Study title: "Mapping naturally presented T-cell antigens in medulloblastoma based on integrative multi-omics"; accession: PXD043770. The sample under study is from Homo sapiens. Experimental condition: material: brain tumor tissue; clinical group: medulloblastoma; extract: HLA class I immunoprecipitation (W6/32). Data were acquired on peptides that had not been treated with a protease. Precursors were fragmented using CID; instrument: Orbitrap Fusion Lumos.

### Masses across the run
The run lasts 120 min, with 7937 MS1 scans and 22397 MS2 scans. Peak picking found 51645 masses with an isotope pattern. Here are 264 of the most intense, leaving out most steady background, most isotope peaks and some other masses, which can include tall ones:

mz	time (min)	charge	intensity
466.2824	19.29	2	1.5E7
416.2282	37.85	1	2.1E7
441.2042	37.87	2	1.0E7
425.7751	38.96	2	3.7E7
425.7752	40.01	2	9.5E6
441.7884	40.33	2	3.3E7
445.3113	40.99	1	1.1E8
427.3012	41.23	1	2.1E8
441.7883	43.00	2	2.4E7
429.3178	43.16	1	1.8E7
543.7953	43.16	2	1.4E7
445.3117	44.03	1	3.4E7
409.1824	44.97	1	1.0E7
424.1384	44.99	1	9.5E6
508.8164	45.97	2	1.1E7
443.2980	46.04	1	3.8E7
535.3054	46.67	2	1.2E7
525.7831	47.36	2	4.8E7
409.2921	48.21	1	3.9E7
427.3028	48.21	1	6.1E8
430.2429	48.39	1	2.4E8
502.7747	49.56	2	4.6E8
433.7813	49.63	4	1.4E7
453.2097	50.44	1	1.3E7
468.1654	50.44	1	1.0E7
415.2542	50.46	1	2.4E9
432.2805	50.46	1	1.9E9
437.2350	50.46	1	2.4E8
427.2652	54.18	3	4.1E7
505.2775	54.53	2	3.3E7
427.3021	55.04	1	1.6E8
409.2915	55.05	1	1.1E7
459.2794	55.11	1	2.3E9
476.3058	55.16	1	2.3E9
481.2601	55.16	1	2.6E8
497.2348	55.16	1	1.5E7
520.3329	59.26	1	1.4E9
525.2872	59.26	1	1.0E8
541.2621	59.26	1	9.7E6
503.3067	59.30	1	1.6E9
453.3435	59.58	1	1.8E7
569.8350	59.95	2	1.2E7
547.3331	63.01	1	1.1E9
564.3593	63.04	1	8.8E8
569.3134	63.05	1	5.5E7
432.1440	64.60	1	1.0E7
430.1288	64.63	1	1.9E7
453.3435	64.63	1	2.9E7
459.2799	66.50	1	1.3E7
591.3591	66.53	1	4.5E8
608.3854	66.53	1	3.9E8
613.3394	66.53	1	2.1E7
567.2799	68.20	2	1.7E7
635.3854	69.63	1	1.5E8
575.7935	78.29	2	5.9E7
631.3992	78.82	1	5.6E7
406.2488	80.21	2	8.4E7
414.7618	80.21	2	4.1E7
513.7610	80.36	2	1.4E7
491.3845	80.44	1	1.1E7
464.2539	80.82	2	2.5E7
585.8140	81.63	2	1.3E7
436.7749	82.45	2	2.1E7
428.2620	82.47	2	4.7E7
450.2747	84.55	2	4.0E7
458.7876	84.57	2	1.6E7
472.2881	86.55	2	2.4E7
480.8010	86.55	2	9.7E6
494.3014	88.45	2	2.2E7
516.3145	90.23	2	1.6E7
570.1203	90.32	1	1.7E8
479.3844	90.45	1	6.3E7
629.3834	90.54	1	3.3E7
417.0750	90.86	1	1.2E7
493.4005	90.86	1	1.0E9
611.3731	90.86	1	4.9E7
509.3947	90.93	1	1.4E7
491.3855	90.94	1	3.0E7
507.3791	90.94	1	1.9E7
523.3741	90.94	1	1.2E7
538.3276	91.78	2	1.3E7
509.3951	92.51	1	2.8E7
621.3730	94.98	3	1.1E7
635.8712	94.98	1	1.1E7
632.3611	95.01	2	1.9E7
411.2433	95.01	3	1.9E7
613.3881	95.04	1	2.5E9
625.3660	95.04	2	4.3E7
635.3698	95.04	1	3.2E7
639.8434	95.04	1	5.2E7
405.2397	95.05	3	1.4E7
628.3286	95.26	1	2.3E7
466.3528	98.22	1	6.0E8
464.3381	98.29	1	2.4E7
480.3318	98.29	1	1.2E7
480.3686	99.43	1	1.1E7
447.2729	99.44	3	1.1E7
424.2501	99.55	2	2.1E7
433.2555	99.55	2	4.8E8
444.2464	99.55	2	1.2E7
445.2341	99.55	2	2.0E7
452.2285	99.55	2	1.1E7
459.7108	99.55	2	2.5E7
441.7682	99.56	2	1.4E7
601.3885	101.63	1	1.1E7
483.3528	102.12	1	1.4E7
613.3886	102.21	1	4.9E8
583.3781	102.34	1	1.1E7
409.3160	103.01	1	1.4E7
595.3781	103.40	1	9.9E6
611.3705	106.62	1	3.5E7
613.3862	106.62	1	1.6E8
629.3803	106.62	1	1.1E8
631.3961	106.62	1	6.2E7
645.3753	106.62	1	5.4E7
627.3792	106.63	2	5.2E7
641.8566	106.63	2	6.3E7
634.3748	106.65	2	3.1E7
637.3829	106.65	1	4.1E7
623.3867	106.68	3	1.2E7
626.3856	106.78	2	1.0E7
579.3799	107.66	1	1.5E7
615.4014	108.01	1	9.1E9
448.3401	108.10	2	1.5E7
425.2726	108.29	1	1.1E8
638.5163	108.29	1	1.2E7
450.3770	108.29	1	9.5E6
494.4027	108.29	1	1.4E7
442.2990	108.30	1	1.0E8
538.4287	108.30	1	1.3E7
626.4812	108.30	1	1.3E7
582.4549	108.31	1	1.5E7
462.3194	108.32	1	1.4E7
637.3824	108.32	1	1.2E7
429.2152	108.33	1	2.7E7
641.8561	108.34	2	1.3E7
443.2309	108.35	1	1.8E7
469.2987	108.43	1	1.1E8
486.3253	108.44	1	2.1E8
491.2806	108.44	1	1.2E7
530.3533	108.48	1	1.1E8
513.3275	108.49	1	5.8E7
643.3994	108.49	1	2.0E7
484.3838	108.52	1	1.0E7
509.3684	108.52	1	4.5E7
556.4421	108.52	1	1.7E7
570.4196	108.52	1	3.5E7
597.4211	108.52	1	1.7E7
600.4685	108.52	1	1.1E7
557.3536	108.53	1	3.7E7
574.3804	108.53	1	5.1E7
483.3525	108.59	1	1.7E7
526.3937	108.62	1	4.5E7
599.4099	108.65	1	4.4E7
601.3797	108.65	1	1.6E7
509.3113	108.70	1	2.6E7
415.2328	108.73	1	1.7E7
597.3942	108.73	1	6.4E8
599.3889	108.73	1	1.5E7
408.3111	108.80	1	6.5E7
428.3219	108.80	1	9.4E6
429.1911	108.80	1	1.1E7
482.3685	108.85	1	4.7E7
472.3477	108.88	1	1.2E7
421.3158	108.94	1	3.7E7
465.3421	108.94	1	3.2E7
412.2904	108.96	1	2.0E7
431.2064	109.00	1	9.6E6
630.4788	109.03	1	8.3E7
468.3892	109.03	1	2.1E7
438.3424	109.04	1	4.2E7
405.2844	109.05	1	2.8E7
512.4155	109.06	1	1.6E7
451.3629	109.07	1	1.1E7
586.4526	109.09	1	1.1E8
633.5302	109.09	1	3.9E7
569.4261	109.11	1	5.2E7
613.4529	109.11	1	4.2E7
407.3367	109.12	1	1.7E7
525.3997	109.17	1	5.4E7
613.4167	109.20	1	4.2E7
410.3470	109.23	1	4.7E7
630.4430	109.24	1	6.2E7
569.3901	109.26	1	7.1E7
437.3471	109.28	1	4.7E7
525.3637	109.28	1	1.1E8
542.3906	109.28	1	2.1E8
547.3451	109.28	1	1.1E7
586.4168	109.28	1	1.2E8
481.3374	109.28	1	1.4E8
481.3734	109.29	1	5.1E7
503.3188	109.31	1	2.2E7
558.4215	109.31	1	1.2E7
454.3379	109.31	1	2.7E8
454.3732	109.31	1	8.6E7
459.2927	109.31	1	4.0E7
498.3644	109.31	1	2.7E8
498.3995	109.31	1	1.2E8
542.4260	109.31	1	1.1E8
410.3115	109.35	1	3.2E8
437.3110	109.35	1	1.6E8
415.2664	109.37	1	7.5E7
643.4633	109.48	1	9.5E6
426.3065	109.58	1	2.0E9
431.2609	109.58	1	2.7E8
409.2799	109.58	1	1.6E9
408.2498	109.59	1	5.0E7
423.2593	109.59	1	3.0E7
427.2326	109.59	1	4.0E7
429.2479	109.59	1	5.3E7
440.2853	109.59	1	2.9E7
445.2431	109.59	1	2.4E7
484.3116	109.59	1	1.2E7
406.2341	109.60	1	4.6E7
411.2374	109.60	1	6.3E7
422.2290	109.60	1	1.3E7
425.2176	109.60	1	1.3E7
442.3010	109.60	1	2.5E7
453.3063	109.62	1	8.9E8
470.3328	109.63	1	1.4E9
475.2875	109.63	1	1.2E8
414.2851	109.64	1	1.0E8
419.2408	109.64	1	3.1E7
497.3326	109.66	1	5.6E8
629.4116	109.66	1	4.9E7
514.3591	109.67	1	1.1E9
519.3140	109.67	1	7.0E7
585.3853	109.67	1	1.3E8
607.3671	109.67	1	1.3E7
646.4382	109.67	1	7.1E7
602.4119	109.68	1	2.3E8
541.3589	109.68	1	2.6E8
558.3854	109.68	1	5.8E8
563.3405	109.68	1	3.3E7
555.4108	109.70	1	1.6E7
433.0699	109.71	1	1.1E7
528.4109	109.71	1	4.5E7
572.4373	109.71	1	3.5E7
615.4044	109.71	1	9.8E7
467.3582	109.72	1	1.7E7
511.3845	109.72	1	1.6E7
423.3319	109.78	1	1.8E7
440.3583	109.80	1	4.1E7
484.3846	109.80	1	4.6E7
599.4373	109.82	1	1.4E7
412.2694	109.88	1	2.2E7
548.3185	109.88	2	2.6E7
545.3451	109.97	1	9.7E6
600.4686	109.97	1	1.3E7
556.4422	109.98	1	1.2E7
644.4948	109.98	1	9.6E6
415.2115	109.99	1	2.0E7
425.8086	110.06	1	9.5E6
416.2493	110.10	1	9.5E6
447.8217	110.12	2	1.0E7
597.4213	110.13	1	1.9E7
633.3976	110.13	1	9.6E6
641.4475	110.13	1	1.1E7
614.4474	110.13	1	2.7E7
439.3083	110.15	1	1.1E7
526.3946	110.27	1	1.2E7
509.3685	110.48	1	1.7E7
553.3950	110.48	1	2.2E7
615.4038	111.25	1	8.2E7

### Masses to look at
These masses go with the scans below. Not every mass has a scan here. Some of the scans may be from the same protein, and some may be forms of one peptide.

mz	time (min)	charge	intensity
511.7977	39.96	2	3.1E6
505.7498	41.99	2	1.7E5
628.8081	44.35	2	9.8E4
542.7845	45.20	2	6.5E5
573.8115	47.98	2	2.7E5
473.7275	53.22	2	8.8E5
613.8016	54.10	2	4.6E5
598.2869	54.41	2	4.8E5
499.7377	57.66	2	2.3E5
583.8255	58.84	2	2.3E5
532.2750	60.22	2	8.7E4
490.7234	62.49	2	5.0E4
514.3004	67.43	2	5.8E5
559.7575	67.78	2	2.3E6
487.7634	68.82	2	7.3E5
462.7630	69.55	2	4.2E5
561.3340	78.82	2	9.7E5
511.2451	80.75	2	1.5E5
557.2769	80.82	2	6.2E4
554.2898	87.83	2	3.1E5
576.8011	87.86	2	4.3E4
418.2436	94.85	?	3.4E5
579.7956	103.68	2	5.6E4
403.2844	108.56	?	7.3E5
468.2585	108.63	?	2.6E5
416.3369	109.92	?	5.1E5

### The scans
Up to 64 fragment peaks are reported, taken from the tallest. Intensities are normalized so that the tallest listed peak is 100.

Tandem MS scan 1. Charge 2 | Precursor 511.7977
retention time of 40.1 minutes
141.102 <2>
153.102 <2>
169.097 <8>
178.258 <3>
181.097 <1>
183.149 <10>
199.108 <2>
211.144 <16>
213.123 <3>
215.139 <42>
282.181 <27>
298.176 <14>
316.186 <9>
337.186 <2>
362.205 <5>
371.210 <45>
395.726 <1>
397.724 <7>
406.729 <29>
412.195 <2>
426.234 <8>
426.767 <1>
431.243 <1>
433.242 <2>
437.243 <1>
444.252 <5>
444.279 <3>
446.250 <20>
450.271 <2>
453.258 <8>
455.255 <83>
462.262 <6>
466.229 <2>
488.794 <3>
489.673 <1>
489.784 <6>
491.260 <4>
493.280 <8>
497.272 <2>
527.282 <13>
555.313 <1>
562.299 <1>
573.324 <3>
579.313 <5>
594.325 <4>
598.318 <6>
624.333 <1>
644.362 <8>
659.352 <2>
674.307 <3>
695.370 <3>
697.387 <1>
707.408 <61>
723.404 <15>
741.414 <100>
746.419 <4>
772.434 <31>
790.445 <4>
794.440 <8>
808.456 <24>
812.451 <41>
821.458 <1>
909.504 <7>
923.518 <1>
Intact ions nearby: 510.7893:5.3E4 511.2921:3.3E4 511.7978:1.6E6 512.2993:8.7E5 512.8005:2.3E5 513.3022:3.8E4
Call: IPAPAEKTPV
Est. probability: 99%
Source protein: Histone H1.3 (H1-3, P16402)
Interpreted peaks: 215.139 y2 | 316.186 y3 | 444.279 y4 | 573.324 y5 | 644.362 y6 | 741.414 y7 | 371.210 y7++ | 812.451 y8 | 406.729 y8++ | 909.504 y9 | 455.255 y9++ | 211.144 b2 | 282.181 b3 | 450.271 b5 | 579.313 b6 | 707.408 b7 | 808.456 b8 | 453.258 b9++ | 298.176 y3-H2O | 555.313 y5-H2O | 723.404 y7-H2O | 362.205 y7-H2O++ | 794.440 y8-H2O | 397.724 y8-H2O++ | 446.250 y9-H2O++ | 790.445 b8-H2O | 395.726 b8-H2O++ | 444.252 b9-H2O++ | 183.149 a2 | 141.102 int(PA-CO) | 169.097 int(PA) | 181.097 int(TP-H2O) | 199.108 int(TP) | 337.186 int(PAPA) | 426.234 int(PAEK) | 466.229 int(PAPAE) | 527.282 int(PAEKT) | 594.325 int(PAPAEK) | 624.333 int(PAEKTP)

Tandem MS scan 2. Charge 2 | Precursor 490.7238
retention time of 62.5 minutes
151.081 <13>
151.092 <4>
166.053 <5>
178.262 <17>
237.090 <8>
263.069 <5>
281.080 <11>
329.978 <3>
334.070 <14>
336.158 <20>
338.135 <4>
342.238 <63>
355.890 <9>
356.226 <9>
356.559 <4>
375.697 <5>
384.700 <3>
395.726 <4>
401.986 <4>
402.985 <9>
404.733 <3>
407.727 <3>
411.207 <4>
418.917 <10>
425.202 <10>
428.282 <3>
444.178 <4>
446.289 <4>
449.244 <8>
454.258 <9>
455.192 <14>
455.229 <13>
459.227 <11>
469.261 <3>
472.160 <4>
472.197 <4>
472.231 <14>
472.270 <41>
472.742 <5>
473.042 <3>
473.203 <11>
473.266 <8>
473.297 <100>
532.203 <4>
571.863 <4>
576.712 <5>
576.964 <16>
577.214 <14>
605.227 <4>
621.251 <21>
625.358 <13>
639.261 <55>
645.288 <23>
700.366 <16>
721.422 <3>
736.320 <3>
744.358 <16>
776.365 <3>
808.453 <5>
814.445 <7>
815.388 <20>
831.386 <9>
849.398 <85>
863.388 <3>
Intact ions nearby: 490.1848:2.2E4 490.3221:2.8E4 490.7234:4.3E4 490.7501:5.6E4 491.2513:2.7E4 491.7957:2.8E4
Call: GPDDFIVAM[Oxidation]
Est. probability: 90%
Source protein: Glutathione hydrolase 7 (GGT7, Q9UJ14)
Interpreted peaks: 166.053 y1 | 237.090 y2 | 336.158 y3 | 449.244 y4 | 532.203 b5 | 645.288 b6 | 744.358 b7 | 815.388 b8
Apparently also in the isolation window: EPEPGEPLL, charge 2, m/z 490.75; its peaks: 342.238 y3 | 625.358 y6 | 639.261 b6 | 849.398 b8

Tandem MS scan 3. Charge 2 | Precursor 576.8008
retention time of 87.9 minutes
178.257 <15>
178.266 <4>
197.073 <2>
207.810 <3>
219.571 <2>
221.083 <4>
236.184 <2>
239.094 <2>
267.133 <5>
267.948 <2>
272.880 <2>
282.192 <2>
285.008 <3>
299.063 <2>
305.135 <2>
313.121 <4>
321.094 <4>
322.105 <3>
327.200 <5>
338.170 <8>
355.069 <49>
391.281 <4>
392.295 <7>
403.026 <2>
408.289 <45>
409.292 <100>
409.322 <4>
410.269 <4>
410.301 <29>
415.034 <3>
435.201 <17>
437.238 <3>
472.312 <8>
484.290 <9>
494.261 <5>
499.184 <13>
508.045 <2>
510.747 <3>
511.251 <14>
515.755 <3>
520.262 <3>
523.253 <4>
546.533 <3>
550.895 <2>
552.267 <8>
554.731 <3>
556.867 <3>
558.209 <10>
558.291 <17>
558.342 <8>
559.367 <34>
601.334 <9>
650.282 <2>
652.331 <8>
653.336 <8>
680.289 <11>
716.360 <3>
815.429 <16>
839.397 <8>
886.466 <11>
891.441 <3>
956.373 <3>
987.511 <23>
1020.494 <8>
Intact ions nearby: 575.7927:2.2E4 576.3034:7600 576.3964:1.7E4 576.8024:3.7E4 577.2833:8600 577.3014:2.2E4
Call: LPNYLDVATF
Est. probability: 90%
Source protein: Activating signal cointegrator 1 complex subunit 3 (ASCC3, Q8N3C0)
Interpreted peaks: 267.133 y2 | 338.170 y3 | 437.238 y4 | 552.267 y5 | 601.334 b5 | 716.360 b6 | 815.429 b7 | 886.466 b8 | 987.511 b9

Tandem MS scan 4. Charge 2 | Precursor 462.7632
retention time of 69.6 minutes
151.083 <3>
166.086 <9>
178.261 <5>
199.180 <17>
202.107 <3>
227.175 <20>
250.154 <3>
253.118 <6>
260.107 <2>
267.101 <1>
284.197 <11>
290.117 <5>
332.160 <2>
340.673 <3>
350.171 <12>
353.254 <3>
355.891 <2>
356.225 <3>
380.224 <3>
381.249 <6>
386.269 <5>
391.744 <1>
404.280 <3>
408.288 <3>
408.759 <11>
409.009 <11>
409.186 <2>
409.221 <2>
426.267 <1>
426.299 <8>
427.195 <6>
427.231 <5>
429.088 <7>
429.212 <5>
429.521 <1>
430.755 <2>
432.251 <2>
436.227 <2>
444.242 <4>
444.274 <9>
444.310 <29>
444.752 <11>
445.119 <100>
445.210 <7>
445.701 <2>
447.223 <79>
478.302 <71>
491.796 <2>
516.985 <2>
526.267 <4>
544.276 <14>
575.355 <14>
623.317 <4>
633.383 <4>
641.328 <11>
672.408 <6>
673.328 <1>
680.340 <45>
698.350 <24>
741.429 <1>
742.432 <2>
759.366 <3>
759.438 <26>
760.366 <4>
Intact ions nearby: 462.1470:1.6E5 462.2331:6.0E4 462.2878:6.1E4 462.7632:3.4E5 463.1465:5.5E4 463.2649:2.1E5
Call: ILGPPPPSF
Est. probability: 99%
Source protein: Matrin-3 (MATR3, P43243)
Interpreted peaks: 166.086 y1 | 253.118 y2 | 350.171 y3 | 447.223 y4 | 544.276 y5 | 641.328 y6 | 698.350 y7 | 227.175 b2 | 284.197 b3 | 381.249 b4 | 478.302 b5 | 575.355 b6 | 672.408 b7 | 759.438 b8 | 332.160 y3-H2O | 429.212 y4-H2O | 526.267 y5-H2O | 623.317 y6-H2O | 680.340 y7-H2O | 741.429 b8-H2O | 199.180 a2 | 353.254 a4

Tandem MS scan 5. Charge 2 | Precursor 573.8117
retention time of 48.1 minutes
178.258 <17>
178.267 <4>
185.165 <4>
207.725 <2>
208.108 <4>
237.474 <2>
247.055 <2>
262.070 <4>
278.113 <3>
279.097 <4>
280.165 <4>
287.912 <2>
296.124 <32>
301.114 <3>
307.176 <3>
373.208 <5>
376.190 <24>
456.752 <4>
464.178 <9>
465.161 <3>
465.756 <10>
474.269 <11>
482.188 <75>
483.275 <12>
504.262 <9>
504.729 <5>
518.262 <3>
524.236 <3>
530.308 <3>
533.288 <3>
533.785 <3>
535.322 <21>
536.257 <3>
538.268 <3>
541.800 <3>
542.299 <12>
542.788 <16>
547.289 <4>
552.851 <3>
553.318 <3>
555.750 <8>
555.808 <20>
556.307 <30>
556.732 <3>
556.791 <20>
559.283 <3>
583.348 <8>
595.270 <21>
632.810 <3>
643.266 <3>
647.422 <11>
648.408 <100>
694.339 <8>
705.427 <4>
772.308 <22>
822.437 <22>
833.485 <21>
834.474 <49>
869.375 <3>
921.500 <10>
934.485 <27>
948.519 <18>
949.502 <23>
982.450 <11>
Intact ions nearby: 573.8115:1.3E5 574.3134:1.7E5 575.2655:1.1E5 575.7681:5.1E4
Call: QPVKVLGENY
Est. probability: 99%
Source protein: 116 kDa U5 small nuclear ribonucleoprotein component (EFTUD2, Q15029)
Interpreted peaks: 296.124 y2 | 482.188 y4 | 595.270 y5 | 694.339 y6 | 822.437 y7 | 921.500 y8 | 483.275 b9++ | 278.113 y2-H2O | 279.097 y2-NH3 | 464.178 y4-H2O | 465.161 y4-NH3 | 208.108 b2-H2O | 307.176 b3-H2O | 535.322 b5-NH3 | 647.422 b6-H2O | 648.408 b6-NH3 | 705.427 b7-NH3 | 833.485 b8-H2O | 834.474 b8-NH3 | 948.519 b9-NH3 | 474.269 b9-H2O++ | 301.114 int(GEN)

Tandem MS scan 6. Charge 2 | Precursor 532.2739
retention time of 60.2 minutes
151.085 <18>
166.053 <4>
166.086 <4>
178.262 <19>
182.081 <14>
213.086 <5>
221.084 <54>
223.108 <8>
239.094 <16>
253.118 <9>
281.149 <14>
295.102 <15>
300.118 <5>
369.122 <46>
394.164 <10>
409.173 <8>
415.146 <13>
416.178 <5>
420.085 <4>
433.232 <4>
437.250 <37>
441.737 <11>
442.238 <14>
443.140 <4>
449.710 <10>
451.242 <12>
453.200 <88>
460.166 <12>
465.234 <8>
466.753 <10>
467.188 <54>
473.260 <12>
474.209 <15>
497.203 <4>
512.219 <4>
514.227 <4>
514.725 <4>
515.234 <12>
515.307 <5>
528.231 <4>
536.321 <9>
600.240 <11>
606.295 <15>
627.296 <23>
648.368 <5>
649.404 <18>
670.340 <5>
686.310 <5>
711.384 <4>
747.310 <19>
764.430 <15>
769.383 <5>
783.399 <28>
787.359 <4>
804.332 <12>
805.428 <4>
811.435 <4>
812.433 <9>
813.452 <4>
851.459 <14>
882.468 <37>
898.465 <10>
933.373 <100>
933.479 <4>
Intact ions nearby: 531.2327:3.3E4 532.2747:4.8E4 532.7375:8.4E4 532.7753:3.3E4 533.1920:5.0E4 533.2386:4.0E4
Call: DPSDLVRVY
Est. probability: 99%
Source protein: CMRF35-like molecule 2 (CD300E, Q496F6)
Interpreted peaks: 182.081 y1 | 281.149 y2 | 437.250 y3 | 536.321 y4 | 649.404 y5 | 764.430 y6 | 851.459 y7 | 213.086 b2 | 300.118 b3 | 415.146 b4 | 528.231 b5 | 627.296 b6 | 783.399 b7 | 882.468 b8 | 441.737 b8++
Apparently also in the isolation window: HPDYSFGEL, charge 2, m/z 532.74; its peaks: 465.234 y4 | 600.240 b5 | 747.310 b6 | 804.332 b7 | 933.373 b8

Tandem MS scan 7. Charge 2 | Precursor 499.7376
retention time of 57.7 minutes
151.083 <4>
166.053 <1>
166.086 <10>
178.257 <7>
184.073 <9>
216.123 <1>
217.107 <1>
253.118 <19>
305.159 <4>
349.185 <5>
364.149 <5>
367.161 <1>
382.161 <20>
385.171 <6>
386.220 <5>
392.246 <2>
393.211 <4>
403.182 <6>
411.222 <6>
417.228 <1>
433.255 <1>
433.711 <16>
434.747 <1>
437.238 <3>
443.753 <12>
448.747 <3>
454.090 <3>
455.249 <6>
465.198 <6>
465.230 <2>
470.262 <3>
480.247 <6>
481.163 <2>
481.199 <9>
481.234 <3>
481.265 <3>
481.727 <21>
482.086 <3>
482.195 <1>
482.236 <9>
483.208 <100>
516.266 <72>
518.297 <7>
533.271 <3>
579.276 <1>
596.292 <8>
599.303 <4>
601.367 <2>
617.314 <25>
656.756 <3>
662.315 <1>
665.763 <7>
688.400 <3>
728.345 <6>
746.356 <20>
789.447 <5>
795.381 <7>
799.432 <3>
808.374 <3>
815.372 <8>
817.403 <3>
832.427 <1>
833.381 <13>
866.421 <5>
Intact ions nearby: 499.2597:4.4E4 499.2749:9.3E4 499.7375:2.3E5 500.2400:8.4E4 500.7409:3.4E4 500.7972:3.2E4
Call: TATEITESF
Est. probability: 99%
Source protein: Intermembrane lipid transfer protein VPS13C (VPS13C, Q709C8)
Interpreted peaks: 166.086 y1 | 253.118 y2 | 382.161 y3 | 483.208 y4 | 596.292 y5 | 403.182 b4 | 516.266 b5 | 617.314 b6 | 746.356 b7 | 833.381 b8 | 364.149 y3-H2O | 465.198 y4-H2O | 808.374 y7-H2O | 385.171 b4-H2O | 599.303 b6-H2O | 728.345 b7-H2O | 815.372 b8-H2O

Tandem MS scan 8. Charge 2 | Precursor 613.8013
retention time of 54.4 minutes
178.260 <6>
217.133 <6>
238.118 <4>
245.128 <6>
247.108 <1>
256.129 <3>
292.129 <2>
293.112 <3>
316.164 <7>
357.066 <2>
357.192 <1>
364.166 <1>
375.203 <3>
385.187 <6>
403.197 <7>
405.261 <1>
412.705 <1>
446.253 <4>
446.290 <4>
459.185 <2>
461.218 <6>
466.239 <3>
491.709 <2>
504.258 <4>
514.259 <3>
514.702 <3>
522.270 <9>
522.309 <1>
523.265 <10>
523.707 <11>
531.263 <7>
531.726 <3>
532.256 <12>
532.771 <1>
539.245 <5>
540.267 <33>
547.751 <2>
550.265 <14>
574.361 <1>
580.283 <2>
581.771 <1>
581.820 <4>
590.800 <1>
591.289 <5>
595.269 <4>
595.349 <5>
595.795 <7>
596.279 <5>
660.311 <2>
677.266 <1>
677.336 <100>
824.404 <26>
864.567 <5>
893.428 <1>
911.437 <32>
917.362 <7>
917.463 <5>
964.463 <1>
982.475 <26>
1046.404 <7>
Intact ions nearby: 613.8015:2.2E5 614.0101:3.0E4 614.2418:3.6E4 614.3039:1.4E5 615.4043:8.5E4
Call: FPASFPNRQY
Est. probability: 99%
Source protein: Signal peptide peptidase (HM13, Q8TCT9)
Interpreted peaks: 466.239 y3 | 580.283 y4 | 677.336 y5 | 824.404 y6 | 412.705 y6++ | 911.437 y7 | 982.475 y8 | 540.267 y9++ | 245.128 b2 | 316.164 b3 | 403.197 b4 | 550.265 b5 | 917.463 b8 | 523.265 b9++ | 292.129 y2-H2O | 293.112 y2-NH3 | 660.311 y5-NH3 | 893.428 y7-H2O | 964.463 y8-H2O | 531.263 y9-H2O++ | 385.187 b4-H2O | 532.256 b5-H2O | 514.259 b9-H2O++ | 217.133 a2 | 375.203 a4 | 522.270 a5 | 238.118 int(PAS-H2O) | 256.129 int(PAS)

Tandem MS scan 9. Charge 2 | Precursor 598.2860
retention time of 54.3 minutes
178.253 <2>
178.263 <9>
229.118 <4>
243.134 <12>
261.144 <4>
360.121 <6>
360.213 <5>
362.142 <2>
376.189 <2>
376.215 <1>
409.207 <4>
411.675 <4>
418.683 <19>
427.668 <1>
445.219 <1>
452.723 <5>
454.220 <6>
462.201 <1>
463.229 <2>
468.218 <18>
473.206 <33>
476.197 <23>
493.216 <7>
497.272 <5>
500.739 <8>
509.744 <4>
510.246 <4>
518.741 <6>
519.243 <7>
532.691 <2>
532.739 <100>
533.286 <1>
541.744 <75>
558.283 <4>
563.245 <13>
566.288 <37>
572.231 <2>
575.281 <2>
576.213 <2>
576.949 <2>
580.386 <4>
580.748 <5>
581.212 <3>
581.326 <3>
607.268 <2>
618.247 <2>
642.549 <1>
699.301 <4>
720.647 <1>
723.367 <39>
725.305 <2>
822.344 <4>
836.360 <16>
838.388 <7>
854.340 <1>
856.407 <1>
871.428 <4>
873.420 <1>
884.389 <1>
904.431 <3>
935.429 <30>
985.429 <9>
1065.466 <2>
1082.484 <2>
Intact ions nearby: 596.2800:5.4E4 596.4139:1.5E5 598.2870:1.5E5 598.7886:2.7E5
Call: IPM[Oxidation]DPEHVEL
Est. probability: 99%
Source protein: Male-enhanced antigen 1 (MEA1, Q16626)
Interpreted peaks: 261.144 y2 | 360.213 y3 | 497.272 y4 | 723.367 y6 | 838.388 y7 | 985.429 y8 | 493.216 y8++ | 1082.484 y9 | 541.744 y9++ | 473.206 b4 | 699.301 b6 | 836.360 b7 | 418.683 b7++ | 935.429 b8 | 468.218 b8++ | 532.739 b9++ | 243.134 y2-H2O | 509.744 y9-CH4SO++ | 409.207 b4-CH4SO | 871.428 b8-CH4SO | 566.288 precursor-CH4SO++ | 229.118 int(VE) | 360.121 int(PM[Oxidation]D) | 463.229 int(PEHV) | 510.246 y9-CH4SO++ isotope

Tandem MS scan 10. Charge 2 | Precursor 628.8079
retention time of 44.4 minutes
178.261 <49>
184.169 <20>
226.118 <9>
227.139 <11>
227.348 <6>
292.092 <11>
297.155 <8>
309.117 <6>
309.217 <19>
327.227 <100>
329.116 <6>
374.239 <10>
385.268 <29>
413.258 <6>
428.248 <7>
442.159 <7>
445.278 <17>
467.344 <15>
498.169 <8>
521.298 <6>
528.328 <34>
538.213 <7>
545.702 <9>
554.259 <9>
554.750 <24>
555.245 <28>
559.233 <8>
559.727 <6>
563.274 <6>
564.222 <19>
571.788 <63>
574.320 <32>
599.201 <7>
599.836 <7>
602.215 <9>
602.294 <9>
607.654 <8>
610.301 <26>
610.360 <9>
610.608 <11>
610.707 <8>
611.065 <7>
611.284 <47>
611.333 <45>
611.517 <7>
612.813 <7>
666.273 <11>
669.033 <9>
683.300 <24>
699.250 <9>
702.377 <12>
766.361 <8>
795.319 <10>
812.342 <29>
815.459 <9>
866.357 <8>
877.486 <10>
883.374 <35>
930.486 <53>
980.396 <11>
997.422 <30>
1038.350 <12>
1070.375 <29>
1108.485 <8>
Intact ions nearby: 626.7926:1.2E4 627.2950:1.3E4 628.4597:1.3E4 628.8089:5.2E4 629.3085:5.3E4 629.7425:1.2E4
Call: NPDDLQEANKL
Est. probability: 99%
Source protein: ADP-ribosylation factor-binding protein GGA3 (GGA3, Q9NZ52)
Interpreted peaks: 374.239 y3 | 445.278 y4 | 574.320 y5 | 702.377 y6 | 815.459 y7 | 930.486 y8 | 571.788 y10++ | 442.159 b4 | 555.245 b5 | 683.300 b6 | 812.342 b7 | 883.374 b8 | 997.422 b9 | 428.248 y4-NH3 | 563.274 y10-NH3++ | 309.117 b3-H2O | 538.213 b5-NH3 | 666.273 b6-NH3 | 795.319 b7-NH3 | 866.357 b8-NH3 | 980.396 b9-NH3 | 1108.485 b10-NH3 | 554.259 b10-H2O++ | 554.750 b10-NH3++

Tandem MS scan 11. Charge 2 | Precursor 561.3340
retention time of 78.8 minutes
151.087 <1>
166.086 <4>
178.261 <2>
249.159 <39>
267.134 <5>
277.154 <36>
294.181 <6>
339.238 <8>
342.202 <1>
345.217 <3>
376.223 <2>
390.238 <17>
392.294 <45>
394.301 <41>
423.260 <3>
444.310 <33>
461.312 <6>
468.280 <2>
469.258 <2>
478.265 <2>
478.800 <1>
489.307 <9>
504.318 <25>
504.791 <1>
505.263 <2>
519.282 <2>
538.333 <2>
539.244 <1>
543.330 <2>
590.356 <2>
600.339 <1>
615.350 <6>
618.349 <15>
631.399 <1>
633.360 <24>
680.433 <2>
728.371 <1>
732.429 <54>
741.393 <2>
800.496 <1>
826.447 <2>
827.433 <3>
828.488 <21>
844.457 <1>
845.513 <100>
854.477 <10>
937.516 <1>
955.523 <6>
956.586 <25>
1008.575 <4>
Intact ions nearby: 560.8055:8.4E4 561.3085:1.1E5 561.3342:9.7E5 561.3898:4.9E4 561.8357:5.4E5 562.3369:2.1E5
Call: LYIVEPLKF
Est. probability: 99%
Source protein: SUN domain-containing ossification factor (SUCO, Q9UBS9)
Interpreted peaks: 166.086 y1 | 294.181 y2 | 504.318 y4 | 633.360 y5 | 732.429 y6 | 845.513 y7 | 423.260 y7++ | 1008.575 y8 | 504.791 y8++ | 277.154 b2 | 390.238 b3 | 489.307 b4 | 618.349 b5 | 828.488 b7 | 956.586 b8 | 615.350 y5-H2O | 600.339 b5-H2O | 249.159 a2 | 461.312 a4 | 590.356 a5 | 800.496 a7 | 339.238 int(PLK) | 342.202 int(IVE) | 468.280 int(EPLK) | 505.263 int(YIVE)
Apparently also in the isolation window: IYVHDLLTF, charge 2, m/z 560.81; its peaks: 267.134 y2 | 376.223 b3 | 741.393 b6 | 844.457 y7 | 854.477 b7 | 955.523 b8

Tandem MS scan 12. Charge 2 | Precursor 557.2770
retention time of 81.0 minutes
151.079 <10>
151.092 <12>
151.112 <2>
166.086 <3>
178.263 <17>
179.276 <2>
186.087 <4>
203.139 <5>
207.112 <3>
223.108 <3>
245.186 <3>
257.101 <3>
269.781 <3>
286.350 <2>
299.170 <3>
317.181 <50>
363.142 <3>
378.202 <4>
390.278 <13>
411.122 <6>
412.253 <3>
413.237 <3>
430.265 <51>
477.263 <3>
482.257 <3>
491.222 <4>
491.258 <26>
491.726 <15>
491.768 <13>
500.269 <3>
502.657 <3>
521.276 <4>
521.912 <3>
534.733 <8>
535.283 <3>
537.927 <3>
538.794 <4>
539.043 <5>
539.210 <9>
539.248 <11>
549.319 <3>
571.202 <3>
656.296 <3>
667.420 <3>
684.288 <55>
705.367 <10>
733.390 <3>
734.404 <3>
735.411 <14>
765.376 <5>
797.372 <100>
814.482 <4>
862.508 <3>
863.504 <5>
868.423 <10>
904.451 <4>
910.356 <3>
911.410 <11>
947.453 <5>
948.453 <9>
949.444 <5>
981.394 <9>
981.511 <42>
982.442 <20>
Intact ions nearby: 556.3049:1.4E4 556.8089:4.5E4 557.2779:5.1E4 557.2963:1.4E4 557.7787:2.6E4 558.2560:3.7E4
Call: YYDEIINAL
Est. probability: 99%
Source protein: Plexin-B2 (PLXNB2, O15031)
Interpreted peaks: 203.139 y2 | 317.181 y3 | 430.265 y4 | 571.202 b4 | 684.288 b5 | 797.372 b6 | 911.410 b7 | 982.442 b8 | 299.170 y3-H2O | 412.253 y4-H2O | 413.237 y4-NH3 | 186.087 int(NA)

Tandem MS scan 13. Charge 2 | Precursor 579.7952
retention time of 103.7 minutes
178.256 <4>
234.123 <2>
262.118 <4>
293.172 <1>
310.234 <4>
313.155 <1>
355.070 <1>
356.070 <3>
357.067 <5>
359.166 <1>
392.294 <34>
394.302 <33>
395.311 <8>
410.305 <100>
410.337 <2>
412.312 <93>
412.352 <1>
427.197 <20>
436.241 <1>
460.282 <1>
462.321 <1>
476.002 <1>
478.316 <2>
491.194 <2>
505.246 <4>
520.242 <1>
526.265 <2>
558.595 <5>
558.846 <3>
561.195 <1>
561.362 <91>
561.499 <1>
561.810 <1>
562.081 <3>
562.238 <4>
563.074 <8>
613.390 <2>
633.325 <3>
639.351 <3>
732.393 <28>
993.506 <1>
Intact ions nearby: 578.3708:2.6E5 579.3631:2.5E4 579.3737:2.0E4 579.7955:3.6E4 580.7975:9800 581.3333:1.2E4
Call: EYNILVNFF
Est. probability: 90%
Source protein: NEDD4-binding protein 1 (N4BP1, O75113)
Interpreted peaks: 313.155 y2 | 427.197 y3 | 526.265 y4 | 639.351 y5 | 520.242 b4 | 633.325 b5 | 732.393 b6 | 993.506 b8

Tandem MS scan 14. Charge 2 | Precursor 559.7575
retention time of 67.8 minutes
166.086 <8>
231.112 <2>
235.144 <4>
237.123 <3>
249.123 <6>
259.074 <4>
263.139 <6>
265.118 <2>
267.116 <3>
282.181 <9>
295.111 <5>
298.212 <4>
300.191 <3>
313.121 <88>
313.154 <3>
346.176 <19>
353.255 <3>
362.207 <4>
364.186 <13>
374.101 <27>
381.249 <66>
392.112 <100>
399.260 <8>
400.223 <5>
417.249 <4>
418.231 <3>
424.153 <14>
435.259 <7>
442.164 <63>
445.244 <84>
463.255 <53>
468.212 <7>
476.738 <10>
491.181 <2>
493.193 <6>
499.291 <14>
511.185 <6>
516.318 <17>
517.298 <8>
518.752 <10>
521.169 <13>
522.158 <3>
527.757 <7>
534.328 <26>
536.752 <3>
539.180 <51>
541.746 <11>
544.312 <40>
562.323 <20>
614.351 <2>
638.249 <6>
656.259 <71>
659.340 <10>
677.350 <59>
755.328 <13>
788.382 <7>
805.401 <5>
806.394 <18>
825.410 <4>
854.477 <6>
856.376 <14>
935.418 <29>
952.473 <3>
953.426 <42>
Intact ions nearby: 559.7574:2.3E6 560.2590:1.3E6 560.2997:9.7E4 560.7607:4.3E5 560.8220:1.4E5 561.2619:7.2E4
Call: VYTVVDEM[Oxidation]F
Est. probability: 99%
Source protein: AP-2 complex subunit sigma (AP2S1, P53680)
Interpreted peaks: 166.086 y1 | 313.121 y2 | 442.164 y3 | 656.259 y5 | 755.328 y6 | 856.376 y7 | 263.139 b2 | 364.186 b3 | 463.255 b4 | 562.323 b5 | 677.350 b6 | 806.394 b7 | 953.426 b8 | 249.123 y2-CH4SO | 295.111 y2-H2O | 424.153 y3-H2O | 493.193 y4-CH4SO | 539.180 y4-H2O | 638.249 y5-H2O | 346.176 b3-H2O | 445.244 b4-H2O | 544.312 b5-H2O | 659.340 b6-H2O | 788.382 b7-H2O | 935.418 b8-H2O | 235.144 a2 | 435.259 a4 | 534.328 a5 | 527.757 precursor-CH4SO++ | 237.123 int(YT-CO) | 265.118 int(YT) | 282.181 int(TVV-H2O) | 300.191 int(TVV) | 374.101 int(DEM[Oxidation]-H2O) | 392.112 int(DEM[Oxidation]) | 491.181 int(VDEM[Oxidation])

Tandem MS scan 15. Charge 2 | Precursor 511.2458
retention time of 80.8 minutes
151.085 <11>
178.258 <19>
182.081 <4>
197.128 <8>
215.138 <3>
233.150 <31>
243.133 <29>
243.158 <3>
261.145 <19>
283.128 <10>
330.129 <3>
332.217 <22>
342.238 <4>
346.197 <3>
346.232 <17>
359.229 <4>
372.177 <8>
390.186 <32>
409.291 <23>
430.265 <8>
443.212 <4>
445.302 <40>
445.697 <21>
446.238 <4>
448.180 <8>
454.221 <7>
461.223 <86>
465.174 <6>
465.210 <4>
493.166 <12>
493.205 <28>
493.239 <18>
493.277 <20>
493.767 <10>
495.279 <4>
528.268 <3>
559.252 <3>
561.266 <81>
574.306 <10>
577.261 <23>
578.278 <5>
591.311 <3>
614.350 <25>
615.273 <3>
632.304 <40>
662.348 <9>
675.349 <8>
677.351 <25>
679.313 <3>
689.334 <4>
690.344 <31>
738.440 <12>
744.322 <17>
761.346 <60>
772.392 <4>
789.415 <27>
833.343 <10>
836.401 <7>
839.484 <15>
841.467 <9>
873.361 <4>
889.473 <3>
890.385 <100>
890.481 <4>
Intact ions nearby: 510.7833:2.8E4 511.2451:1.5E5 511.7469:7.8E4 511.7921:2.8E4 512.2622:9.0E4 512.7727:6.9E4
Call: NAFDIAEEL
Est. probability: 99%
Source protein: Methyl-CpG-binding domain protein 3 (MBD3, O95983)
Interpreted peaks: 261.145 y2 | 390.186 y3 | 461.223 y4 | 574.306 y5 | 689.334 y6 | 836.401 y7 | 448.180 b4 | 561.266 b5 | 632.304 b6 | 761.346 b7 | 890.385 b8 | 243.133 y2-H2O | 372.177 y3-H2O | 443.212 y4-H2O | 615.273 b6-NH3 | 744.322 b7-NH3 | 873.361 b8-NH3 | 330.129 int(AEE)

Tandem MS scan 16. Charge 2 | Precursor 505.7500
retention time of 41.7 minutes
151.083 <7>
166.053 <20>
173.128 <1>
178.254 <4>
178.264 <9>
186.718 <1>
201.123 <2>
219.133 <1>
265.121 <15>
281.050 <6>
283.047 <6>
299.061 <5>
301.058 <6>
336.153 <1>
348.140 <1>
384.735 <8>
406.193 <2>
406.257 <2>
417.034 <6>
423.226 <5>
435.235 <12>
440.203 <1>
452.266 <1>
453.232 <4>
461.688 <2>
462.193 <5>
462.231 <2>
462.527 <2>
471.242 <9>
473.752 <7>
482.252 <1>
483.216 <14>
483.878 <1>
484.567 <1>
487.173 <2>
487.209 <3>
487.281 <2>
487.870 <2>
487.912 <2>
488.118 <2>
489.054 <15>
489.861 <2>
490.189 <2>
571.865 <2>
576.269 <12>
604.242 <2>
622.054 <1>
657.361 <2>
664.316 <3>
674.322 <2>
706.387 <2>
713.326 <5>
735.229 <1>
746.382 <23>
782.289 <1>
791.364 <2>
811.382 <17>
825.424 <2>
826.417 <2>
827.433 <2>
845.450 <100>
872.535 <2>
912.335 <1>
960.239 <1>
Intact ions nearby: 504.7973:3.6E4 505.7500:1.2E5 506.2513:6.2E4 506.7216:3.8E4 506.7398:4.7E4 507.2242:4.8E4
Call: SPIHPDVVM[Oxidation]
Est. probability: 99%
Source protein: Excitatory amino acid transporter 2 (SLC1A2, P43004)
Interpreted peaks: 166.053 y1 | 265.121 y2 | 576.269 y5 | 713.326 y6 | 826.417 y7 | 462.231 y8++ | 435.235 b4 | 746.382 b7 | 845.450 b8 | 423.226 b8++ | 201.123 y2-CH4SO | 453.232 y8-H2O++ | 827.433 b8-H2O | 473.752 precursor-CH4SO++

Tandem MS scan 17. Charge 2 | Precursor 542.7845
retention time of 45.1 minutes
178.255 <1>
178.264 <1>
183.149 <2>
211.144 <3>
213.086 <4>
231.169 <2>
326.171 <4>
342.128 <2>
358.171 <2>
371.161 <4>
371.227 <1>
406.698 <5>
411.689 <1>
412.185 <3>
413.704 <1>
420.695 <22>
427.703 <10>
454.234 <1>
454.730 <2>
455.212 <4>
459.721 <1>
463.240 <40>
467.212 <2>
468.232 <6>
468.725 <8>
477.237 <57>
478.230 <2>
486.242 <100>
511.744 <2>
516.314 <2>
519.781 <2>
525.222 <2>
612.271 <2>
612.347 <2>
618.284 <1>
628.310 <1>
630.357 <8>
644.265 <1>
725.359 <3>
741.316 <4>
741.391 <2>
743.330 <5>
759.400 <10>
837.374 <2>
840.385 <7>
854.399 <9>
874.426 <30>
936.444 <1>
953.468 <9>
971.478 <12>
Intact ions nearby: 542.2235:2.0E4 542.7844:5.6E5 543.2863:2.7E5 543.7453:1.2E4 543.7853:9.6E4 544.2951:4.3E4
Call: LPDENREVL
Est. probability: 99%
Source protein: Rho GTPase-activating protein 7 (DLC1, Q96QB1) (or a close relative)
Interpreted peaks: 231.169 y2 | 516.314 y4 | 630.357 y5 | 759.400 y6 | 874.426 y7 | 971.478 y8 | 486.242 y8++ | 211.144 b2 | 326.171 b3 | 455.212 b4 | 725.359 b6 | 854.399 b7 | 427.703 b7++ | 953.468 b8 | 477.237 b8++ | 612.347 y5-H2O | 741.391 y6-H2O | 837.374 b7-NH3 | 936.444 b8-NH3 | 468.232 b8-H2O++ | 468.725 b8-NH3++ | 183.149 a2 | 213.086 int(PD) | 342.128 int(PDE) | 612.271 int(PDENR) | 741.316 int(PDENRE)

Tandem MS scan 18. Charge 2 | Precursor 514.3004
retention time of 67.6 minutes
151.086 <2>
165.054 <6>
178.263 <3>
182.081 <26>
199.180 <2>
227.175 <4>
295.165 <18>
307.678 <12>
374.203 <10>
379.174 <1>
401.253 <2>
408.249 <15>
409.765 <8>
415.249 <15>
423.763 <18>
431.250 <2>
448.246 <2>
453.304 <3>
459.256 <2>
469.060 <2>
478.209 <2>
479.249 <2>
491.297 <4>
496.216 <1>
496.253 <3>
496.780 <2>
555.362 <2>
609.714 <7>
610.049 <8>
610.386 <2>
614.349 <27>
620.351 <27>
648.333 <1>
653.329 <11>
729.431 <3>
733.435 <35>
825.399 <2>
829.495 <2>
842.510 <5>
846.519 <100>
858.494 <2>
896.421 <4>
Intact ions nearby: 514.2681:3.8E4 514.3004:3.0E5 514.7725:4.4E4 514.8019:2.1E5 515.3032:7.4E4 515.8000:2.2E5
Call: NAIHAILLY
Est. probability: 99%
Source protein: Carnitine O-palmitoyltransferase 1, liver isoform (CPT1A, P50416)
Interpreted peaks: 182.081 y1 | 295.165 y2 | 408.249 y3 | 729.431 y6 | 842.510 y7 | 620.351 b6 | 733.435 b7 | 846.519 b8 | 423.763 b8++ | 829.495 b8-NH3 | 415.249 b8-NH3++ | 199.180 int(IL-CO) | 227.175 int(IL)

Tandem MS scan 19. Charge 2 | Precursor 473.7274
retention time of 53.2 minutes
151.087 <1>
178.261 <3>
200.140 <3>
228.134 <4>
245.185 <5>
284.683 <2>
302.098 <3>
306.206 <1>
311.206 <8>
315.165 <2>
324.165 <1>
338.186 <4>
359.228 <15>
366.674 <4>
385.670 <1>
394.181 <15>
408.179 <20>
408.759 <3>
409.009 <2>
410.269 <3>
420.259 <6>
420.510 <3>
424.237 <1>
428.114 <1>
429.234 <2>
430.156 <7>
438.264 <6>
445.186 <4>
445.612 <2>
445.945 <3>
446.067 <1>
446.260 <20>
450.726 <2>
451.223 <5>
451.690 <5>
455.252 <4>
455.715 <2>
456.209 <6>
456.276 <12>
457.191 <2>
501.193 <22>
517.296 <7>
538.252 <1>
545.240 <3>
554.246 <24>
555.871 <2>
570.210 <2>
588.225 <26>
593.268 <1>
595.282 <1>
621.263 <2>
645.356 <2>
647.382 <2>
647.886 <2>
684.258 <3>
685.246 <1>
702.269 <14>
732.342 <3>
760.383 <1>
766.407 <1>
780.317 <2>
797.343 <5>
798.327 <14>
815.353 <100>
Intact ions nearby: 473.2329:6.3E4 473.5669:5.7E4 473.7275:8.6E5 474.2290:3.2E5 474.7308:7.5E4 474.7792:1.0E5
Call: DADQASNIL
Est. probability: 99%
Source protein: Matrin-3 (MATR3, P43243)
Interpreted peaks: 245.185 y2 | 359.228 y3 | 446.260 y4 | 517.296 y5 | 645.356 y6 | 760.383 y7 | 302.098 b3 | 430.156 b4 | 501.193 b5 | 588.225 b6 | 702.269 b7 | 815.353 b8 | 429.234 y4-NH3 | 570.210 b6-H2O | 684.258 b7-H2O | 685.246 b7-NH3 | 797.343 b8-H2O | 798.327 b8-NH3 | 200.140 int(NI-CO) | 228.134 int(NI) | 315.165 int(SNI)

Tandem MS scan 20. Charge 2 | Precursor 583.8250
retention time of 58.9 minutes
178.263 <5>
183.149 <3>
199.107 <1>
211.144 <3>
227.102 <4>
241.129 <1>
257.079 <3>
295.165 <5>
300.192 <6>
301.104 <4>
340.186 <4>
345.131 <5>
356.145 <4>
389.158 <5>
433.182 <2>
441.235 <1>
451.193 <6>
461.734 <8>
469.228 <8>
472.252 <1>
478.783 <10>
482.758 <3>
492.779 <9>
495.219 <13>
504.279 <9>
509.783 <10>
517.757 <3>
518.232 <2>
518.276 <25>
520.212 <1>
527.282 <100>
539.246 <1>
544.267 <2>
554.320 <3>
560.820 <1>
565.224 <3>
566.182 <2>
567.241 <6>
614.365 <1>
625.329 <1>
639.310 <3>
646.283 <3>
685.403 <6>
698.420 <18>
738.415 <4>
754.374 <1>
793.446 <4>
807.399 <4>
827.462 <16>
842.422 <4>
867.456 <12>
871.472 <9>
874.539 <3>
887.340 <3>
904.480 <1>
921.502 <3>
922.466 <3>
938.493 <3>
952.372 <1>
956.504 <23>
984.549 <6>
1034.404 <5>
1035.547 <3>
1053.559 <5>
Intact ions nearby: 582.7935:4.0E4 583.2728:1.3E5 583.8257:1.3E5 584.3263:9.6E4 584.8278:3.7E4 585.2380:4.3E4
Call: LPEEIREPAL
Est. probability: 99%
Source protein: Kinetochore-associated protein NSL1 homolog (NSL1, Q96IY1)
Interpreted peaks: 300.192 y3 | 698.420 y6 | 827.462 y7 | 956.504 y8 | 1053.559 y9 | 527.282 y9++ | 211.144 b2 | 340.186 b3 | 469.228 b4 | 738.415 b6 | 867.456 b7 | 482.758 b8++ | 1035.547 b9 | 518.276 b9++ | 938.493 y8-H2O | 183.149 a2 | 441.235 a4 | 199.107 int(PE-CO) | 227.102 int(PE) | 356.145 int(PEE) | 625.329 int(PEEIR) | 754.374 int(PEEIRE)
Apparently also in the isolation window: FPQKIAGELY, charge 2, m/z 583.32; its peaks: 295.165 y2 | 614.365 b5 | 685.403 b6 | 793.446 y7 | 871.472 b8 | 921.502 y8 | 984.549 b9

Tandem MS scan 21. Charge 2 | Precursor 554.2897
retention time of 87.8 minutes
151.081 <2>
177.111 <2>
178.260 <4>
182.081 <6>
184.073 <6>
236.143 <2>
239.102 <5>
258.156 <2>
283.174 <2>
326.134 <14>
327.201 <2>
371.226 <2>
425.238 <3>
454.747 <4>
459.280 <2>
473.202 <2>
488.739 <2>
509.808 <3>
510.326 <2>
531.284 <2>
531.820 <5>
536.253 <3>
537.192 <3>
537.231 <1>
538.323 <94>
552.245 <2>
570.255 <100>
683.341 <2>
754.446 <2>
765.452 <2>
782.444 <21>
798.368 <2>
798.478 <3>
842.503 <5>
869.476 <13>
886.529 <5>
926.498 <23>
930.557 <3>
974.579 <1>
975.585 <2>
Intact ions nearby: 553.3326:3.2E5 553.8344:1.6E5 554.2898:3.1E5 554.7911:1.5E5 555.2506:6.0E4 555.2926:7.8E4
Call: LPVDLPFSGY
Est. probability: 99%
Source protein: Cytochrome P450 26B1 (CYP26B1, Q9NR63)
Interpreted peaks: 182.081 y1 | 239.102 y2 | 326.134 y3 | 473.202 y4 | 570.255 y5 | 683.341 y6 | 798.368 y7 | 425.238 b4 | 538.323 b5 | 782.444 b7 | 869.476 b8 | 926.498 b9 | 552.245 y5-H2O | 510.326 a5 | 754.446 a7

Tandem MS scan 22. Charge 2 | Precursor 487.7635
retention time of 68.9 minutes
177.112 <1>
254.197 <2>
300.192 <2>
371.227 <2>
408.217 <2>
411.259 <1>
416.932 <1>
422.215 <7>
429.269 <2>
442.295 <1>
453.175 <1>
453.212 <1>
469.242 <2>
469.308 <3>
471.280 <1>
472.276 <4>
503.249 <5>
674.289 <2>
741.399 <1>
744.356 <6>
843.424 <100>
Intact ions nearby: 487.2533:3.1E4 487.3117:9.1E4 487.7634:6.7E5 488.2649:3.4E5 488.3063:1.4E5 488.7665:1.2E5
Call: YPIEPSGVL
Est. probability: 90%
Source protein: KH domain-containing RNA-binding protein QKI (QKI, Q96PU8)
Interpreted peaks: 472.276 y5 | 503.249 b4 | 744.356 b7 | 843.424 b8

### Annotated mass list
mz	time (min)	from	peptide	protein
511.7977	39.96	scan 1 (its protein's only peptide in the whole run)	IPAPAEKTPV	H1-3 (rests on one peptide)
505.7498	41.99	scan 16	SPIHPDVVM[Oxidation]	SLC1A2
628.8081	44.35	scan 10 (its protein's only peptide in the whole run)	NPDDLQEANKL	GGA3 (rests on one peptide)
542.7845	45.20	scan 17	LPDENREVL	DLC1 (or a close relative)
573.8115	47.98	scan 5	QPVKVLGENY	EFTUD2
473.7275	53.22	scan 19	DADQASNIL	MATR3
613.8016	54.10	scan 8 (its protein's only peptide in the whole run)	FPASFPNRQY	HM13 (rests on one peptide)
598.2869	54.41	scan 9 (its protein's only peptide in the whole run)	IPM[Oxidation]DPEHVEL	MEA1 (rests on one peptide)
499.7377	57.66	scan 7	TATEITESF	VPS13C
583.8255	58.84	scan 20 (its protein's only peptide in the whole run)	LPEEIREPAL	NSL1 (rests on one peptide)
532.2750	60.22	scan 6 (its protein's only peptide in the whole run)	DPSDLVRVY	CD300E (rests on one peptide)
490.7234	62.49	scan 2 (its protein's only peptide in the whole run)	GPDDFIVAM[Oxidation]	GGT7 (rests on one peptide)
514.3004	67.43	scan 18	NAIHAILLY	CPT1A
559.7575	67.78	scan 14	VYTVVDEM[Oxidation]F	AP2S1
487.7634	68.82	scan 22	YPIEPSGVL	QKI
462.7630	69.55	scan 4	ILGPPPPSF	MATR3
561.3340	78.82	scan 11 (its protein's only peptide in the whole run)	LYIVEPLKF	SUCO (rests on one peptide)
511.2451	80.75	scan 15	NAFDIAEEL	MBD3
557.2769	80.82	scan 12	YYDEIINAL	PLXNB2
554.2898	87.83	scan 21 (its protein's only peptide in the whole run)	LPVDLPFSGY	CYP26B1 (rests on one peptide)
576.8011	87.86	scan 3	LPNYLDVATF	ASCC3
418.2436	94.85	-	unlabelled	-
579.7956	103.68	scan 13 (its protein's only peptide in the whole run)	EYNILVNFF	N4BP1 (rests on one peptide)
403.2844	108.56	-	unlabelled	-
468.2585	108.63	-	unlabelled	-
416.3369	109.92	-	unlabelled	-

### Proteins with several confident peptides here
- Scans 4 and 19: 2 peptides of Matrin-3 (MATR3, P43243). These scans cover residues 104-112 and 355-363 of its 847 residues.